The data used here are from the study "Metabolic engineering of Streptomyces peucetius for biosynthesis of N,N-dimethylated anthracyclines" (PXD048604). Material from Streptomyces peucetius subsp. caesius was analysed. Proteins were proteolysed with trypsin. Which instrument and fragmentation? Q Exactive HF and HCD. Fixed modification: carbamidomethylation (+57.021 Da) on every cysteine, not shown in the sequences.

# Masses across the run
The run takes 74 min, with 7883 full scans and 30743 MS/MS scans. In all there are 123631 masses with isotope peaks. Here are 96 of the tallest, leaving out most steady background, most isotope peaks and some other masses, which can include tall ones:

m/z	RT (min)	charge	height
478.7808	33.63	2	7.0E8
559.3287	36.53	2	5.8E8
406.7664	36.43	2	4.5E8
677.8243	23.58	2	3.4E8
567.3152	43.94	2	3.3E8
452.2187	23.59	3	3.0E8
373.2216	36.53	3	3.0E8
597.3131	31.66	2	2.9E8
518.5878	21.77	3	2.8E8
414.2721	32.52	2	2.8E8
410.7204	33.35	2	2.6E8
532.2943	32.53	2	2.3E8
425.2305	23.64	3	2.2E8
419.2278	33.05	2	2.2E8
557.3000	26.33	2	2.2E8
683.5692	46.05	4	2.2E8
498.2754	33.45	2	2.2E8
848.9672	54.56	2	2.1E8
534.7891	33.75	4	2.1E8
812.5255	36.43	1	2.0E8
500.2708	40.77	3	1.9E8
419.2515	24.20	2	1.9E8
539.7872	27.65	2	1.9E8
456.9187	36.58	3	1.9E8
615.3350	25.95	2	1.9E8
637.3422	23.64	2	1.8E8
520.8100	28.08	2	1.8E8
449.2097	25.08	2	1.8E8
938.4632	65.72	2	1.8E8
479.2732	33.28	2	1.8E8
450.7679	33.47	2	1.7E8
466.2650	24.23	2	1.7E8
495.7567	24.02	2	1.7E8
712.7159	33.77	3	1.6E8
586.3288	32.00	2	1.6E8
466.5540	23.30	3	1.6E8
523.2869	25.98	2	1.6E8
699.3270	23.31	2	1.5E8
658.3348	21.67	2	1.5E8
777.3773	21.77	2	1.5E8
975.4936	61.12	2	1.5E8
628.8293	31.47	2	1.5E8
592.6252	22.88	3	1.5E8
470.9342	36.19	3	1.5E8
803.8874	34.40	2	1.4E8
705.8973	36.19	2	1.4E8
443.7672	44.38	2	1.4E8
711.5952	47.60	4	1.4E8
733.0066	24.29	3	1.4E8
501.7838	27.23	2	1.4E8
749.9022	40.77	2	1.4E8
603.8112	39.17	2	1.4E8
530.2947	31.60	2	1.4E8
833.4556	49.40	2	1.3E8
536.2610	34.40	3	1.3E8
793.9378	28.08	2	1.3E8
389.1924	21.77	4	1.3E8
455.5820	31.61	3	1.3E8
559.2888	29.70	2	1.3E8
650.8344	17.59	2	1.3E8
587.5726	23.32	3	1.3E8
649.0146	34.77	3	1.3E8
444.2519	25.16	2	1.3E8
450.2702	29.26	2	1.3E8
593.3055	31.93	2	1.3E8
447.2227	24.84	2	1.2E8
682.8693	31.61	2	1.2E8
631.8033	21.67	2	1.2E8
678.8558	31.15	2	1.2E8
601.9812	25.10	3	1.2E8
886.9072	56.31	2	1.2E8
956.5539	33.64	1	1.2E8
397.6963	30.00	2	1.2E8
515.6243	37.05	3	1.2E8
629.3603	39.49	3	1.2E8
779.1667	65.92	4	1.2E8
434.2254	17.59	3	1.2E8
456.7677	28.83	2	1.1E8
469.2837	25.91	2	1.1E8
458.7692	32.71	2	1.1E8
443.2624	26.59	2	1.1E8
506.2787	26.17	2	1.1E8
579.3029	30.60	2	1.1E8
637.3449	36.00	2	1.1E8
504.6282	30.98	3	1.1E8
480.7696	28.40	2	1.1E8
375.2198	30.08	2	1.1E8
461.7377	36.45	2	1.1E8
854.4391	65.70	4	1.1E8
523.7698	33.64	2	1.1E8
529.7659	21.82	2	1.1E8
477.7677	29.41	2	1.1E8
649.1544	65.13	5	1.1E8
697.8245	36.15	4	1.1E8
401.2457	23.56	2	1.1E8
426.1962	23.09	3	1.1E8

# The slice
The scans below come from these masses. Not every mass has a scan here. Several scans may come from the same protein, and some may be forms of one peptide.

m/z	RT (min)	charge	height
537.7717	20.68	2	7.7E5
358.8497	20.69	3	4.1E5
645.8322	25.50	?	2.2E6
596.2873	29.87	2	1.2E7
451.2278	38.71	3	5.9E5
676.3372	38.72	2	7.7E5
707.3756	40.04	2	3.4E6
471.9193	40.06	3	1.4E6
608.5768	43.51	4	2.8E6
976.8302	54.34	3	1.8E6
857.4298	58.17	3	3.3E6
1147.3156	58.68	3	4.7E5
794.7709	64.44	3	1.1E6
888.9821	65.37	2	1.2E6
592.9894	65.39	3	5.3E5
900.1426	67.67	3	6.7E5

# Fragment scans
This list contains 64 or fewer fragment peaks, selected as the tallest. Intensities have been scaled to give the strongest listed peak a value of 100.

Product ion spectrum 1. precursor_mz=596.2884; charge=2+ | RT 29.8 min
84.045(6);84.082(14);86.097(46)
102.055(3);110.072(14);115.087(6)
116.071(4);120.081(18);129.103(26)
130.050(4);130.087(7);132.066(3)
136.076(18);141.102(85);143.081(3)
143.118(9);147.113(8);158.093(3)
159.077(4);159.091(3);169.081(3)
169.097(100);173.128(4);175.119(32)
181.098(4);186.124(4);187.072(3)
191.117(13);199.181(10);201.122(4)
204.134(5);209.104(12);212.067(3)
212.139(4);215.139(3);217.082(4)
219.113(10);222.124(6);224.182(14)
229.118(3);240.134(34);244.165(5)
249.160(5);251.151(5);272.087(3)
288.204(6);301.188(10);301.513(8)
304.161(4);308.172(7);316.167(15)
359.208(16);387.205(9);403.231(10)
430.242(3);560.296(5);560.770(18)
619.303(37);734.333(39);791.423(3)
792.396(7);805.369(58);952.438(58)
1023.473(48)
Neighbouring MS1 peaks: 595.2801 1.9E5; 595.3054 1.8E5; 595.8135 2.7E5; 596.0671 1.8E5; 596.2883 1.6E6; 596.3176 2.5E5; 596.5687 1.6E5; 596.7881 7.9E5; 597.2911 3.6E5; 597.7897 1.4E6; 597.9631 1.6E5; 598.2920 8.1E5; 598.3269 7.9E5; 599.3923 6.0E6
Suggested sequence: APAFADSEVER
ID confidence: 0.99
Lower-ranked matches: nothing close
Interpreted peaks:
84.045(6) [imm(E-H2O)];84.082(14) [?];86.097(46) [?]
102.055(3) [imm(E)];110.072(14) [?];115.087(6) [?]
116.071(4) [?];120.081(18) [imm(F)];129.103(26) [?]
130.050(4) [?];130.087(7) [?];132.066(3) [?]
136.076(18) [?];141.102(85) [a2];143.081(3) [?]
143.118(9) [?];147.113(8) [?];158.093(3) [y1-NH3]
159.077(4) [int(AD-CO)];159.091(3) [?];169.081(3) [?]
169.097(100) [b2];173.128(4) [?];175.119(32) [y1]
181.098(4) [?];186.124(4) [?];187.072(3) [int(AD)]
191.117(13) [int(AF-CO)];199.181(10) [?];201.122(4) [int(EV-CO)]
204.134(5) [?];209.104(12) [?];212.067(3) [?]
212.139(4) [a3];215.139(3) [?];217.082(4) [int(SE)]
219.113(10) [int(AF)];222.124(6) [b3-H2O];224.182(14) [?]
229.118(3) [int(EV)];240.134(34) [b3];244.165(5) [?]
249.160(5) [?];251.151(5) [?];272.087(3) [?]
288.204(6) [?];301.188(10) [?];301.513(8) [?]
304.161(4) [y2];308.172(7) [?];316.167(15) [int(PAF)]
359.208(16) [a4];387.205(9) [b4];403.231(10) [y3]
430.242(3) [?];560.296(5) [?];560.770(18) [y10 2+]
619.303(37) [y5];734.333(39) [y6];791.423(3) [?]
792.396(7) [?];805.369(58) [y7];952.438(58) [y8]
1023.473(48) [y9]

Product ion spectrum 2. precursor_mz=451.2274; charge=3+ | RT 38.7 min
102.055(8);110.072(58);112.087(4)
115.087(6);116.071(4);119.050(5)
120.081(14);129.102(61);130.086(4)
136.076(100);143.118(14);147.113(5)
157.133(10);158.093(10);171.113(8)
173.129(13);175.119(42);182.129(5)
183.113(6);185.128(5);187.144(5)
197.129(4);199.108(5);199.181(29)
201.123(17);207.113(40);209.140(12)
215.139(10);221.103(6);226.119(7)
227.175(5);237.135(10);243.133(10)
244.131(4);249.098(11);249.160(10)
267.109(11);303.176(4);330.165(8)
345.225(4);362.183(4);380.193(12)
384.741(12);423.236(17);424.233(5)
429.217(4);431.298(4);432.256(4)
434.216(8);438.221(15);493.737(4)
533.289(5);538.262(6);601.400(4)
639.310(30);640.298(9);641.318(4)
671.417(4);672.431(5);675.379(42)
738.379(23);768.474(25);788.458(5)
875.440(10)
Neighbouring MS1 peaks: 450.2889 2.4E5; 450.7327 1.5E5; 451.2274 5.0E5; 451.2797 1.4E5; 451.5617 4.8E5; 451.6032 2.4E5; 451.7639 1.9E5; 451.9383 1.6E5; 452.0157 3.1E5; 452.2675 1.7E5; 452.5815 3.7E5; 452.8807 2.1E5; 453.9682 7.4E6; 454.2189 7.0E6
Suggested sequence: AYLEHVTDTFR
ID confidence: 0.98
Lower-ranked matches: nothing close
Interpreted peaks:
102.055(8) [imm(E)];110.072(58) [imm(H)];112.087(4) [imm(R-NH3)]
115.087(6) [?];116.071(4) [?];119.050(5) [?]
120.081(14) [imm(F)];129.102(61) [?];130.086(4) [?]
136.076(100) [imm(Y)];143.118(14) [?];147.113(5) [?]
157.133(10) [?];158.093(10) [y1-NH3];171.113(8) [?]
173.129(13) [int(VT-CO)];175.119(42) [y1];182.129(5) [?]
183.113(6) [int(VT-H2O)];185.128(5) [?];187.144(5) [?]
197.129(4) [?];199.108(5) [?];199.181(29) [?]
201.123(17) [int(VT)];207.113(40) [a2];209.140(12) [int(HV-CO)]
215.139(10) [int(LE-CO)];221.103(6) [?];226.119(7) [?]
227.175(5) [?];237.135(10) [int(HV)];243.133(10) [int(LE)]
244.131(4) [?];249.098(11) [int(EH-H2O)];249.160(10) [?]
267.109(11) [int(EH)];303.176(4) [?];330.165(8) [?]
345.225(4) [?];362.183(4) [int(LEH-H2O)];380.193(12) [int(LEH)]
384.741(12) [?];423.236(17) [y3];424.233(5) [?]
429.217(4) [y7-H2O 2+];431.298(4) [?];432.256(4) [?]
434.216(8) [?];438.221(15) [y7 2+];493.737(4) [y8-H2O 2+]
533.289(5) [?];538.262(6) [y4];601.400(4) [?]
639.310(30) [y5];640.298(9) [?];641.318(4) [?]
671.417(4) [?];672.431(5) [?];675.379(42) [?]
738.379(23) [y6];768.474(25) [?];788.458(5) [?]
875.440(10) [y7]
Probably co-isolated: LLGSVSLGR (2+, m/z 451.28): 227.175 (b2), 345.225 (y3), 432.256 (y4), 675.379 (y7), 788.458 (y8)

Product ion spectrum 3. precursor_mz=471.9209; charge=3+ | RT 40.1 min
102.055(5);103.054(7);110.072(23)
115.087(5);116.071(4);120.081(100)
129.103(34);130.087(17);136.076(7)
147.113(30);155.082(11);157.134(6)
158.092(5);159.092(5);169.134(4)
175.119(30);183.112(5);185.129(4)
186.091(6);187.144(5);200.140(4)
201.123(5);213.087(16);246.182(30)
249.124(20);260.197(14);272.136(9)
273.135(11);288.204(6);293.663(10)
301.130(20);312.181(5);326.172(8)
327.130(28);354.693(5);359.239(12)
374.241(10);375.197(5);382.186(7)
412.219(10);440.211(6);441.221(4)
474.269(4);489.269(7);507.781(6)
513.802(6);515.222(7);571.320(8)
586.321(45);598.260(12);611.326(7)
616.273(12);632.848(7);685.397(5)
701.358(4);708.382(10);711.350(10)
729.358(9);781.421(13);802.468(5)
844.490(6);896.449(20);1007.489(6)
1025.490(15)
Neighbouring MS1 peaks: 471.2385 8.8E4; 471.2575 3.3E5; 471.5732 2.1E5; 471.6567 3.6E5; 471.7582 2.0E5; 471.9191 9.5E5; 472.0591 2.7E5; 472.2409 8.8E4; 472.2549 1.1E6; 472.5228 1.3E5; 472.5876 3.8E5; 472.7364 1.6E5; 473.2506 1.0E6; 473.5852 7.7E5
Suggested sequence: HYVDTLVPDNLK
ID confidence: 0.99
Lower-ranked matches: nothing close
Interpreted peaks:
102.055(5) [?];103.054(7) [?];110.072(23) [imm(H)]
115.087(5) [?];116.071(4) [?];120.081(100) [?]
129.103(34) [y1-H2O];130.087(17) [y1-NH3];136.076(7) [imm(Y)]
147.113(30) [y1];155.082(11) [?];157.134(6) [?]
158.092(5) [?];159.092(5) [?];169.134(4) [?]
175.119(30) [?];183.112(5) [?];185.129(4) [?]
186.091(6) [?];187.144(5) [?];200.140(4) [?]
201.123(5) [?];213.087(16) [?];246.182(30) [?]
249.124(20) [?];260.197(14) [y2];272.136(9) [?]
273.135(11) [a2];288.204(6) [?];293.663(10) [y5 2+]
301.130(20) [b2];312.181(5) [?];326.172(8) [?]
327.130(28) [int(PDN)];354.693(5) [?];359.239(12) [?]
374.241(10) [y3];375.197(5) [?];382.186(7) [b3-H2O]
412.219(10) [?];440.211(6) [?];441.221(4) [?]
474.269(4) [?];489.269(7) [y4];507.781(6) [y9 2+]
513.802(6) [?];515.222(7) [b4];571.320(8) [?]
586.321(45) [y5];598.260(12) [b5-H2O];611.326(7) [?]
616.273(12) [b5];632.848(7) [?];685.397(5) [y6]
701.358(4) [a6];708.382(10) [?];711.350(10) [b6-H2O]
729.358(9) [b6];781.421(13) [?];802.468(5) [?]
844.490(6) [?];896.449(20) [?];1007.489(6) [?]
1025.490(15) [?]

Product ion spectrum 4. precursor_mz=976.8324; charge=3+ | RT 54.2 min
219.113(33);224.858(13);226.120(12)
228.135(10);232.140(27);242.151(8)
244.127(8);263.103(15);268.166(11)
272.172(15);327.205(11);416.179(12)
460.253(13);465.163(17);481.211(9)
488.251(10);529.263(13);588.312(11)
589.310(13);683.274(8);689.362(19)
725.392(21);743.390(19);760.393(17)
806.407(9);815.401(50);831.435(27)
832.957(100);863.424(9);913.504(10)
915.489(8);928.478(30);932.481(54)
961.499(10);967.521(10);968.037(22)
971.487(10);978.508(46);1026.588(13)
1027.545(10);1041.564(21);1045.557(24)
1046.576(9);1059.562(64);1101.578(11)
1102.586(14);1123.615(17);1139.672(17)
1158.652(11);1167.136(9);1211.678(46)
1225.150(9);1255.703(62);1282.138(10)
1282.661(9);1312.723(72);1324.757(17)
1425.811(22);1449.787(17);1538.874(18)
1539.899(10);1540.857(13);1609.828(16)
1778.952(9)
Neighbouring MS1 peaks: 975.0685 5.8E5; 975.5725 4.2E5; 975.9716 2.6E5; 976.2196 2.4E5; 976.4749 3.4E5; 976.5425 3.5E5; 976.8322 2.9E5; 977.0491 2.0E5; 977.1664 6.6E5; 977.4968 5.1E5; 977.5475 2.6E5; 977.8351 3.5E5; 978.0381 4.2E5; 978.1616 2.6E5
Suggested sequence: AFFDSDKPVAQICHGPLLTAATGGLEGR
ID confidence: 0.99
Lower-ranked matches: nothing close
Interpreted peaks:
219.113(33) [b2];224.858(13) [?];226.120(12) [?]
228.135(10) [int(GGL)];232.140(27) [y2];242.151(8) [int(QI)]
244.127(8) [int(DK)];263.103(15) [int(FD)];268.166(11) [int(PVA)]
272.172(15) [?];327.205(11) [?];416.179(12) [?]
460.253(13) [?];465.163(17) [int(FDSD)];481.211(9) [b4]
488.251(10) [?];529.263(13) [?];588.312(11) [y6]
589.310(13) [?];683.274(8) [b6];689.362(19) [y7]
725.392(21) [y15 2+];743.390(19) [?];760.393(17) [y8]
806.407(9) [?];815.401(50) [?];831.435(27) [y9]
832.957(100) [?];863.424(9) [?];913.504(10) [?]
915.489(8) [?];928.478(30) [?];932.481(54) [y10]
961.499(10) [y19 2+];967.521(10) [?];968.037(22) [?]
971.487(10) [?];978.508(46) [?];1026.588(13) [?]
1027.545(10) [y11-H2O];1041.564(21) [?];1045.557(24) [y11]
1046.576(9) [?];1059.562(64) [y21 2+];1101.578(11) [?]
1102.586(14) [?];1123.615(17) [y22 2+];1139.672(17) [?]
1158.652(11) [y12];1167.136(9) [?];1211.678(46) [?]
1225.150(9) [?];1255.703(62) [y13];1282.138(10) [y25 2+]
1282.661(9) [?];1312.723(72) [y14];1324.757(17) [?]
1425.811(22) [?];1449.787(17) [y15];1538.874(18) [?]
1539.899(10) [?];1540.857(13) [?];1609.828(16) [y16]
1778.952(9) [?]
Probably co-isolated: KGDDITIGLLLPENQTAR (2+, m/z 977.54): 416.179 (b4), 529.263 (b5), 589.310 (y5), 743.390 (b7), 815.401 (y7), 913.504 (b9), 1026.588 (b10), 1041.564 (y9), 1139.672 (b11), 1211.678 (y11), 1324.757 (y12), 1425.811 (y13)

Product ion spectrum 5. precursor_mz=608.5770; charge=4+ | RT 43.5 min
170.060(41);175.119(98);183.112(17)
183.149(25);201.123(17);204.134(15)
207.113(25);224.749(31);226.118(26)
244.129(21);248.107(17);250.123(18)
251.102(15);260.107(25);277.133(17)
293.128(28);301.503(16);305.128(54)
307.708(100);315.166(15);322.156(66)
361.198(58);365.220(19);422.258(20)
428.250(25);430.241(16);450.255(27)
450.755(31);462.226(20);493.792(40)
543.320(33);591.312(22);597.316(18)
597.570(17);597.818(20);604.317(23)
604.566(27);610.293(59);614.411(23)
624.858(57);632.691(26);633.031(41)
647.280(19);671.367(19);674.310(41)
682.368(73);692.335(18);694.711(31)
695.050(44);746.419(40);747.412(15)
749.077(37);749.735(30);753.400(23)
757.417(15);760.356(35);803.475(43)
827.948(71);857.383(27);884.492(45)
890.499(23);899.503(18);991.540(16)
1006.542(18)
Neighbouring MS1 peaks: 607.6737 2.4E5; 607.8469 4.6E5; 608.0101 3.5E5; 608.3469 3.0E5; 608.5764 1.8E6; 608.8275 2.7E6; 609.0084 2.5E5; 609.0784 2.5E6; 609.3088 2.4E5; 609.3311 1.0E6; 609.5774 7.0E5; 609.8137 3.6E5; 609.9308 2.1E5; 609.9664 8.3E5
Suggested sequence: no reliable match

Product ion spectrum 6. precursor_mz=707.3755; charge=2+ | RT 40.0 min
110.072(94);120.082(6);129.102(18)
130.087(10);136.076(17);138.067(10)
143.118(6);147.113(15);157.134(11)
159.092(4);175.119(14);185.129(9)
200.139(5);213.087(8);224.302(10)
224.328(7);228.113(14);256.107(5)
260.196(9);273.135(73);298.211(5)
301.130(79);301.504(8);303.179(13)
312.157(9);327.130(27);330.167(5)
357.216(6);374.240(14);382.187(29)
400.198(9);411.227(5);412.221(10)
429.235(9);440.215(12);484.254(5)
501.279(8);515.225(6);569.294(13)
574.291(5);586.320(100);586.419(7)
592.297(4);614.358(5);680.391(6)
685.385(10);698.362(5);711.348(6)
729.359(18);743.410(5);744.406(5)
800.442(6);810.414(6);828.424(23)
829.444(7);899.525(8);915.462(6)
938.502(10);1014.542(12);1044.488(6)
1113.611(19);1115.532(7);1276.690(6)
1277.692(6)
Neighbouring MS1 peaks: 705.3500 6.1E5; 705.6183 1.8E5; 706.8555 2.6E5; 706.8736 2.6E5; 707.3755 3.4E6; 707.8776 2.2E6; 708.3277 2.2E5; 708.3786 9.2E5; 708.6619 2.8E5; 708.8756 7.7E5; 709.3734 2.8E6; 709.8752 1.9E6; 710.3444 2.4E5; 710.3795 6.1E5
The same neutral mass as scan 3, at another charge and at about the same time. The peaks in common include that scan's b2, b4, b6, y1, y2, y3, y5 and y6.
Suggested sequence: HYVDTLVPDNLK
ID confidence: 0.99
Lower-ranked matches: nothing close
Interpreted peaks:
110.072(94) [imm(H)];120.082(6) [?];129.102(18) [y1-H2O]
130.087(10) [y1-NH3];136.076(17) [imm(Y)];138.067(10) [?]
143.118(6) [?];147.113(15) [y1];157.134(11) [?]
159.092(4) [?];175.119(14) [?];185.129(9) [?]
200.139(5) [?];213.087(8) [int(PD)];224.302(10) [?]
224.328(7) [?];228.113(14) [?];256.107(5) [?]
260.196(9) [y2];273.135(73) [a2];298.211(5) [?]
301.130(79) [b2];301.504(8) [?];303.179(13) [?]
312.157(9) [int(VPD)];327.130(27) [int(PDN)];330.167(5) [int(DTL)]
357.216(6) [y3-NH3];374.240(14) [y3];382.187(29) [b3-H2O]
400.198(9) [b3];411.227(5) [?];412.221(10) [?]
429.235(9) [int(VDTL)];440.215(12) [int(PDNL)];484.254(5) [?]
501.279(8) [?];515.225(6) [b4];569.294(13) [y5-NH3]
574.291(5) [?];586.320(100) [y5];586.419(7) [?]
592.297(4) [?];614.358(5) [?];680.391(6) [?]
685.385(10) [y6];698.362(5) [p-H2O 2+];711.348(6) [b6-H2O]
729.359(18) [b6];743.410(5) [?];744.406(5) [?]
800.442(6) [?];810.414(6) [b7-H2O];828.424(23) [b7]
829.444(7) [?];899.525(8) [y8];915.462(6) [?]
938.502(10) [?];1014.542(12) [y9];1044.488(6) [?]
1113.611(19) [y10];1115.532(7) [?];1276.690(6) [y11]
1277.692(6) [y11 isotope]

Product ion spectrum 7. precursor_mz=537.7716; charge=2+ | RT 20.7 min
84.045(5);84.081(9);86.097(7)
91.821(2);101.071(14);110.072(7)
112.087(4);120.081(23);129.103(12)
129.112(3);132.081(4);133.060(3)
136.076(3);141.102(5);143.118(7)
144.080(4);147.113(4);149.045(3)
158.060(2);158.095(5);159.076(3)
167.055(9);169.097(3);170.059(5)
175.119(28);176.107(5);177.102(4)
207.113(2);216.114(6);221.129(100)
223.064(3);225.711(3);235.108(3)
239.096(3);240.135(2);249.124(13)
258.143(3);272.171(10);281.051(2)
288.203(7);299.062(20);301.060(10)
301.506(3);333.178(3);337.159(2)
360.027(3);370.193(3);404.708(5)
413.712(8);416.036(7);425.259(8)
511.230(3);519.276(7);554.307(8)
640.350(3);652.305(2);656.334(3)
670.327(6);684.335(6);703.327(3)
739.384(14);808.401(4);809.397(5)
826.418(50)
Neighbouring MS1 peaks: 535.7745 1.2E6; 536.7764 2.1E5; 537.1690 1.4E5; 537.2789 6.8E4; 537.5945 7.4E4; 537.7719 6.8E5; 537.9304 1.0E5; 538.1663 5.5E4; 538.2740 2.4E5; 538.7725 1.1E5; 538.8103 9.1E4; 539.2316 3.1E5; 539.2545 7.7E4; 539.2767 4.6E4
Suggested sequence: TFSGQEHIR
ID confidence: 0.99
Lower-ranked matches: nothing close
Interpreted peaks:
84.045(5) [imm(E-H2O)];84.081(9) [?];86.097(7) [imm(L/I)]
91.821(2) [?];101.071(14) [imm(Q)];110.072(7) [imm(H)]
112.087(4) [imm(R-NH3)];120.081(23) [imm(F)];129.103(12) [?]
129.112(3) [imm(R)];132.081(4) [?];133.060(3) [?]
136.076(3) [?];141.102(5) [?];143.118(7) [?]
144.080(4) [?];147.113(4) [?];149.045(3) [?]
158.060(2) [?];158.095(5) [y1-NH3];159.076(3) [?]
167.055(9) [?];169.097(3) [?];170.059(5) [?]
175.119(28) [y1];176.107(5) [?];177.102(4) [?]
207.113(2) [int(FS-CO)];216.114(6) [?];221.129(100) [a2]
223.064(3) [?];225.711(3) [?];235.108(3) [int(FS)]
239.096(3) [?];240.135(2) [?];249.124(13) [b2]
258.143(3) [?];272.171(10) [?];281.051(2) [?]
288.203(7) [y2];299.062(20) [?];301.060(10) [?]
301.506(3) [?];333.178(3) [?];337.159(2) [?]
360.027(3) [?];370.193(3) [y6 2+];404.708(5) [y7-H2O 2+]
413.712(8) [y7 2+];416.036(7) [?];425.259(8) [y3]
511.230(3) [?];519.276(7) [?];554.307(8) [y4]
640.350(3) [?];652.305(2) [?];656.334(3) [?]
670.327(6) [?];684.335(6) [?];703.327(3) [?]
739.384(14) [y6];808.401(4) [y7-H2O];809.397(5) [y7-NH3]
826.418(50) [y7]

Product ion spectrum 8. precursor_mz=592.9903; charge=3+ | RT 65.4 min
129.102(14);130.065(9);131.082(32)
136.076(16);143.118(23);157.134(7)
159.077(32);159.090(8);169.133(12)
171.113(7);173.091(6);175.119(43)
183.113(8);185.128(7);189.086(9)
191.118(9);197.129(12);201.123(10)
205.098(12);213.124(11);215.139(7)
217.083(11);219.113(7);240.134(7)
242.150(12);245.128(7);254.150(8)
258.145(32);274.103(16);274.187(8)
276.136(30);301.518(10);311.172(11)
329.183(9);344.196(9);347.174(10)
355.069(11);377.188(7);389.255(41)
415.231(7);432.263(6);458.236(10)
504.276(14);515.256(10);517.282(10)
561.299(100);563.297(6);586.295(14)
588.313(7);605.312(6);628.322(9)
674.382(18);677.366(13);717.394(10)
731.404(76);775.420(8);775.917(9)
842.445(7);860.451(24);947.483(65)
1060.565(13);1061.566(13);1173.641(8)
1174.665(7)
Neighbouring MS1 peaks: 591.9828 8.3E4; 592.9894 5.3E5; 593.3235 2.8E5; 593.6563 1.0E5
Suggested sequence: SAVAFGALLSEGIGDTIR
ID confidence: 0.99
Lower-ranked matches: nothing close
Interpreted peaks:
129.102(14) [?];130.065(9) [?];131.082(32) [a2]
136.076(16) [?];143.118(23) [int(AV-CO)];157.134(7) [int(AL-CO)]
159.077(32) [b2];159.090(8) [?];169.133(12) [?]
171.113(7) [int(AV)];173.091(6) [?];175.119(43) [y1]
183.113(8) [int(LS-H2O)];185.128(7) [int(AL)];189.086(9) [int(SE-CO)]
191.118(9) [int(AF-CO)];197.129(12) [int(TI-H2O)];201.123(10) [int(LS)]
205.098(12) [int(FG)];213.124(11) [?];215.139(7) [int(TI)]
217.083(11) [int(SE)];219.113(7) [int(AF)];240.134(7) [b3-H2O]
242.150(12) [int(AVA)];245.128(7) [?];254.150(8) [?]
258.145(32) [b3];274.103(16) [int(SEG)];274.187(8) [?]
276.136(30) [int(AFG)];301.518(10) [?];311.172(11) [b4-H2O]
329.183(9) [b4];344.196(9) [?];347.174(10) [int(AFGA)]
355.069(11) [?];377.188(7) [?];389.255(41) [y3]
415.231(7) [?];432.263(6) [?];458.236(10) [b5-H2O]
504.276(14) [y4];515.256(10) [b6-H2O];517.282(10) [?]
561.299(100) [y5];563.297(6) [?];586.295(14) [b7-H2O]
588.313(7) [?];605.312(6) [?];628.322(9) [?]
674.382(18) [y6];677.366(13) [?];717.394(10) [b8]
731.404(76) [y7];775.420(8) [?];775.917(9) [?]
842.445(7) [y8-H2O];860.451(24) [y8];947.483(65) [y9]
1060.565(13) [y10];1061.566(13) [y10 isotope];1173.641(8) [y11]
1174.665(7) [?]

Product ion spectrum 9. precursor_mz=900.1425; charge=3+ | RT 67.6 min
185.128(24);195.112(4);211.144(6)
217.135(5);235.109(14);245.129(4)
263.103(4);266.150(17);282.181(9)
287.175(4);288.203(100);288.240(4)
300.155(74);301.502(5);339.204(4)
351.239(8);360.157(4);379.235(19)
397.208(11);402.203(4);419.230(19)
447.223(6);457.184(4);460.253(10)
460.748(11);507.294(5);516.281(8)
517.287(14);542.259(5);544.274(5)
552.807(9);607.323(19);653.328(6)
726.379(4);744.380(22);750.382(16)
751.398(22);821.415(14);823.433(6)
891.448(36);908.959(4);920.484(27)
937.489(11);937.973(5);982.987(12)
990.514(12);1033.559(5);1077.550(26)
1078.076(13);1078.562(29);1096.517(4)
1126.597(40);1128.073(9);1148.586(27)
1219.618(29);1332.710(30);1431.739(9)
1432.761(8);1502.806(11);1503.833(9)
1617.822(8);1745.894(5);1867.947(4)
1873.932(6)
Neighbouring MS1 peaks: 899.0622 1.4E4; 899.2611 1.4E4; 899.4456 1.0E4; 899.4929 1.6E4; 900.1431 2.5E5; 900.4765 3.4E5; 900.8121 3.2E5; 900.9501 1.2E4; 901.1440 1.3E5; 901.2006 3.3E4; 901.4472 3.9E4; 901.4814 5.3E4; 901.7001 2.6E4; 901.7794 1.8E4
Suggested sequence: LADFPPAIGAGADAVLAASVFHFGDLR
ID confidence: 0.99
Lower-ranked matches: nothing close
Interpreted peaks:
185.128(24) [b2];195.112(4) [int(PP)];211.144(6) [?]
217.135(5) [int(FP-CO)];235.109(14) [int(DF-CO)];245.129(4) [int(FP)]
263.103(4) [int(DF)];266.150(17) [int(PPA)];282.181(9) [int(PAI)]
287.175(4) [?];288.203(100) [y2];288.240(4) [?]
300.155(74) [b3];301.502(5) [?];339.204(4) [int(PAIG)]
351.239(8) [?];360.157(4) [int(DFP)];379.235(19) [int(PPAI)]
397.208(11) [?];402.203(4) [?];419.230(19) [a4]
447.223(6) [b4];457.184(4) [int(HFGD)];460.253(10) [y4]
460.748(11) [?];507.294(5) [int(PPAIGA)];516.281(8) [a5]
517.287(14) [?];542.259(5) [?];544.274(5) [b5]
552.807(9) [?];607.323(19) [y5];653.328(6) [?]
726.379(4) [y6-H2O];744.380(22) [y6];750.382(16) [?]
751.398(22) [?];821.415(14) [?];823.433(6) [?]
891.448(36) [y7];908.959(4) [y18 2+];920.484(27) [?]
937.489(11) [y19 2+];937.973(5) [?];982.987(12) [?]
990.514(12) [y8];1033.559(5) [?];1077.550(26) [y9]
1078.076(13) [y22 2+];1078.562(29) [y9 isotope];1096.517(4) [?]
1126.597(40) [y23 2+];1128.073(9) [?];1148.586(27) [y10]
1219.618(29) [y11];1332.710(30) [y12];1431.739(9) [?]
1432.761(8) [?];1502.806(11) [y14];1503.833(9) [?]
1617.822(8) [y15];1745.894(5) [y17];1867.947(4) [?]
1873.932(6) [y19]

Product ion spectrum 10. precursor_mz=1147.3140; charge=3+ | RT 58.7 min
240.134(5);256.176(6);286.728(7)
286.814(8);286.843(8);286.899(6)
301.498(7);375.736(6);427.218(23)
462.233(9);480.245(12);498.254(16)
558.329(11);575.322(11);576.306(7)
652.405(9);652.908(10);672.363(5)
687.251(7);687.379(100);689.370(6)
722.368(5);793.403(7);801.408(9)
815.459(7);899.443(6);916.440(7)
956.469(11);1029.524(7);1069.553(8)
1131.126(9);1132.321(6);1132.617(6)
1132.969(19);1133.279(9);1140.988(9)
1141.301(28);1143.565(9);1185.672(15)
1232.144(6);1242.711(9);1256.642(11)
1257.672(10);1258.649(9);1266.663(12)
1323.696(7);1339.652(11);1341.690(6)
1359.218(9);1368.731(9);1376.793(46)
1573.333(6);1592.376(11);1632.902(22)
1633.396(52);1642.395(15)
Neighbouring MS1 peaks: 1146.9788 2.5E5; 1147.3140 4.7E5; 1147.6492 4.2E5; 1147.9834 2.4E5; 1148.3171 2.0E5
Suggested sequence: RVPAGAVVVGIGARPATGLLAGSGIELGPDGAVVADR selected as M+1
ID confidence: 0.90
Lower-ranked matches: nothing close
Interpreted peaks:
240.134(5) [?];256.176(6) [b2];286.728(7) [?]
286.814(8) [?];286.843(8) [?];286.899(6) [?]
301.498(7) [?];375.736(6) [b8 2+];427.218(23) [?]
462.233(9) [?];480.245(12) [?];498.254(16) [?]
558.329(11) [?];575.322(11) [?];576.306(7) [?]
652.405(9) [b14 2+];652.908(10) [b14 2+ isotope];672.363(5) [?]
687.251(7) [?];687.379(100) [y7];689.370(6) [?]
722.368(5) [?];793.403(7) [?];801.408(9) [?]
815.459(7) [?];899.443(6) [y9];916.440(7) [?]
956.469(11) [y10];1029.524(7) [?];1069.553(8) [y11]
1131.126(9) [?];1132.321(6) [?];1132.617(6) [?]
1132.969(19) [?];1133.279(9) [?];1140.988(9) [p-H2O 3+]
1141.301(28) [p-NH3 3+];1143.565(9) [?];1185.672(15) [b26 2+]
1232.144(6) [?];1242.711(9) [?];1256.642(11) [?]
1257.672(10) [?];1258.649(9) [?];1266.663(12) [?]
1323.696(7) [?];1339.652(11) [?];1341.690(6) [?]
1359.218(9) [?];1368.731(9) [y14];1376.793(46) [b30 2+]
1573.333(6) [?];1592.376(11) [y35 2+];1632.902(22) [b36 2+]
1633.396(52) [y36-NH3 2+];1642.395(15) [?]

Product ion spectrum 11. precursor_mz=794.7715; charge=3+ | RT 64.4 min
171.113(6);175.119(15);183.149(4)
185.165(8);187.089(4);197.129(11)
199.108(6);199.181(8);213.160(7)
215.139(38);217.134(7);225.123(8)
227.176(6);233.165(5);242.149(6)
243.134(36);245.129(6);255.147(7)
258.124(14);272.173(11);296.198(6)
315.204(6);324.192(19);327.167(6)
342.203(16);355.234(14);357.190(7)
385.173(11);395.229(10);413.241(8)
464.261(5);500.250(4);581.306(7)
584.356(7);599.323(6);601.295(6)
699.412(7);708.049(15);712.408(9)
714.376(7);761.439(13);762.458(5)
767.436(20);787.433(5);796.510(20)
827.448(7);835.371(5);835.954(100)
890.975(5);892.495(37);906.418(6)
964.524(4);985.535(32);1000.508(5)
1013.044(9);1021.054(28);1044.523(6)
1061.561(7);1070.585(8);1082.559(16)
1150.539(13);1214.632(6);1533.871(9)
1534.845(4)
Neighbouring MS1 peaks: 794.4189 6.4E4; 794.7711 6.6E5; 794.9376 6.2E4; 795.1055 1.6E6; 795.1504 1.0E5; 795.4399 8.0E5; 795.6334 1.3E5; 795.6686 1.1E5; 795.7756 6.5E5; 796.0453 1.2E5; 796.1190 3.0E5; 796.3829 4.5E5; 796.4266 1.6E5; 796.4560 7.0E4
Suggested sequence: ELVAWLPTQLGLGAGDRVAYPR
ID confidence: 0.90
Lower-ranked matches: nothing close
Interpreted peaks:
171.113(6) [int(VA)];175.119(15) [y1];183.149(4) [?]
185.165(8) [int(LV-CO)];187.089(4) [?];197.129(11) [?]
199.108(6) [int(PT)];199.181(8) [?];213.160(7) [int(LV)]
215.139(38) [a2];217.134(7) [?];225.123(8) [b2-H2O]
227.176(6) [?];233.165(5) [?];242.149(6) [int(QL)]
243.134(36) [b2];245.129(6) [y4-NH3 2+];255.147(7) [y2-NH3]
258.124(14) [int(AW)];272.173(11) [y2];296.198(6) [?]
315.204(6) [?];324.192(19) [b3-H2O];327.167(6) [int(PTQ)]
342.203(16) [b3];355.234(14) [?];357.190(7) [int(VAW)]
385.173(11) [?];395.229(10) [b4-H2O];413.241(8) [b4]
464.261(5) [?];500.250(4) [?];581.306(7) [b5-H2O]
584.356(7) [?];599.323(6) [b5];601.295(6) [?]
699.412(7) [?];708.049(15) [?];712.408(9) [b6]
714.376(7) [?];761.439(13) [y6];762.458(5) [?]
767.436(20) [?];787.433(5) [y15 2+];796.510(20) [?]
827.448(7) [y16-NH3 2+];835.371(5) [?];835.954(100) [y16 2+]
890.975(5) [?];892.495(37) [y17 2+];906.418(6) [?]
964.524(4) [?];985.535(32) [y18 2+];1000.508(5) [?]
1013.044(9) [?];1021.054(28) [y19 2+];1044.523(6) [y10-NH3]
1061.561(7) [y10];1070.585(8) [y20 2+];1082.559(16) [?]
1150.539(13) [?];1214.632(6) [y12-NH3];1533.871(9) [?]
1534.845(4) [?]

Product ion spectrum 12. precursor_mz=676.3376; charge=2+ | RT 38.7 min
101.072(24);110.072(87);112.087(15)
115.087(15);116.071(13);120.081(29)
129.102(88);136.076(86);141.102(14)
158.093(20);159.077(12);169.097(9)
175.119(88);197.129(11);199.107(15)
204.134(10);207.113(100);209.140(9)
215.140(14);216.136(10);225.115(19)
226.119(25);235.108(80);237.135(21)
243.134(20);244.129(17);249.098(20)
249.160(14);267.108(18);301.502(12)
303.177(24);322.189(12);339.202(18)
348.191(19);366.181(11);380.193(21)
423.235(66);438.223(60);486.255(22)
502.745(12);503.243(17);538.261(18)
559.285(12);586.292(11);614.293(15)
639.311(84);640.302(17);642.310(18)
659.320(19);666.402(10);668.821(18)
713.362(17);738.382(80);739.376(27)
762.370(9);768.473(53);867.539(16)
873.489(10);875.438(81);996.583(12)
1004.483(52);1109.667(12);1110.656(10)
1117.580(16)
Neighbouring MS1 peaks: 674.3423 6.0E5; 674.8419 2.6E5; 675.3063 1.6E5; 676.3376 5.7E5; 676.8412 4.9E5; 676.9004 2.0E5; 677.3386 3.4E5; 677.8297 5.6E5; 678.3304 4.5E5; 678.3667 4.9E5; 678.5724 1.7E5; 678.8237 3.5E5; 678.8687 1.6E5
The same neutral mass as scan 2, in a different charge state and at about the same time. Shared peaks include scan 2's y1, y3, y4, y5, y6, y7 and y7 2+.
Suggested sequence: AYLEHVTDTFR
ID confidence: 0.99
Lower-ranked matches: nothing close
Interpreted peaks:
101.072(24) [?];110.072(87) [imm(H)];112.087(15) [imm(R-NH3)]
115.087(15) [?];116.071(13) [?];120.081(29) [imm(F)]
129.102(88) [?];136.076(86) [imm(Y)];141.102(14) [?]
158.093(20) [y1-NH3];159.077(12) [?];169.097(9) [?]
175.119(88) [y1];197.129(11) [?];199.107(15) [?]
204.134(10) [?];207.113(100) [a2];209.140(9) [int(HV-CO)]
215.140(14) [int(LE-CO)];216.136(10) [?];225.115(19) [?]
226.119(25) [?];235.108(80) [b2];237.135(21) [int(HV)]
243.134(20) [int(LE)];244.129(17) [?];249.098(20) [int(EH-H2O)]
249.160(14) [?];267.108(18) [int(EH)];301.502(12) [?]
303.177(24) [?];322.189(12) [y2];339.202(18) [?]
348.191(19) [b3];366.181(11) [?];380.193(21) [int(LEH)]
423.235(66) [y3];438.223(60) [y7 2+];486.255(22) [?]
502.745(12) [y8 2+];503.243(17) [?];538.261(18) [y4]
559.285(12) [y9 2+];586.292(11) [?];614.293(15) [b5]
639.311(84) [y5];640.302(17) [?];642.310(18) [?]
659.320(19) [?];666.402(10) [?];668.821(18) [?]
713.362(17) [b6];738.382(80) [y6];739.376(27) [?]
762.370(9) [?];768.473(53) [?];867.539(16) [?]
873.489(10) [?];875.438(81) [y7];996.583(12) [?]
1004.483(52) [y8];1109.667(12) [?];1110.656(10) [?]
1117.580(16) [?]

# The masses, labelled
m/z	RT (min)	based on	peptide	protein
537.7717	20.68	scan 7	TFSGQEHIR	NAD(P)/FAD-dependent oxidoreductase (A0ABY6I6H6)
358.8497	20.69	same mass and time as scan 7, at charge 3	TFSGQEHIR	NAD(P)/FAD-dependent oxidoreductase (A0ABY6I6H6)
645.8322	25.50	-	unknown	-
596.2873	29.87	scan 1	APAFADSEVER	-
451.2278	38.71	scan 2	AYLEHVTDTFR	NAD(P)/FAD-dependent oxidoreductase (A0ABY6I6H6)
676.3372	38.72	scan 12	AYLEHVTDTFR	NAD(P)/FAD-dependent oxidoreductase (A0ABY6I6H6)
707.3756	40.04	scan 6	HYVDTLVPDNLK	-
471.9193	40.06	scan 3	HYVDTLVPDNLK	-
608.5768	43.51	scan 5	unknown	-
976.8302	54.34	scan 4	AFFDSDKPVAQICHGPLLTAATGGLEGR	-
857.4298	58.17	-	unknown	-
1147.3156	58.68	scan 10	RVPAGAVVVGIGARPATGLLAGSGIELGPDGAVVADR selected as M+1	-
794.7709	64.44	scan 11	ELVAWLPTQLGLGAGDRVAYPR	-
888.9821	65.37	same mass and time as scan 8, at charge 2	SAVAFGALLSEGIGDTIR	-
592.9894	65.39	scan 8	SAVAFGALLSEGIGDTIR	-
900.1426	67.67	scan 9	LADFPPAIGAGADAVLAASVFHFGDLR	-

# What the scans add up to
- Scans 2, 7 and 12: 2 peptides of NAD(P)/FAD-dependent oxidoreductase (OGH68_14700, A0ABY6I6H6). These scans cover residues 78-97 of its 520 residues.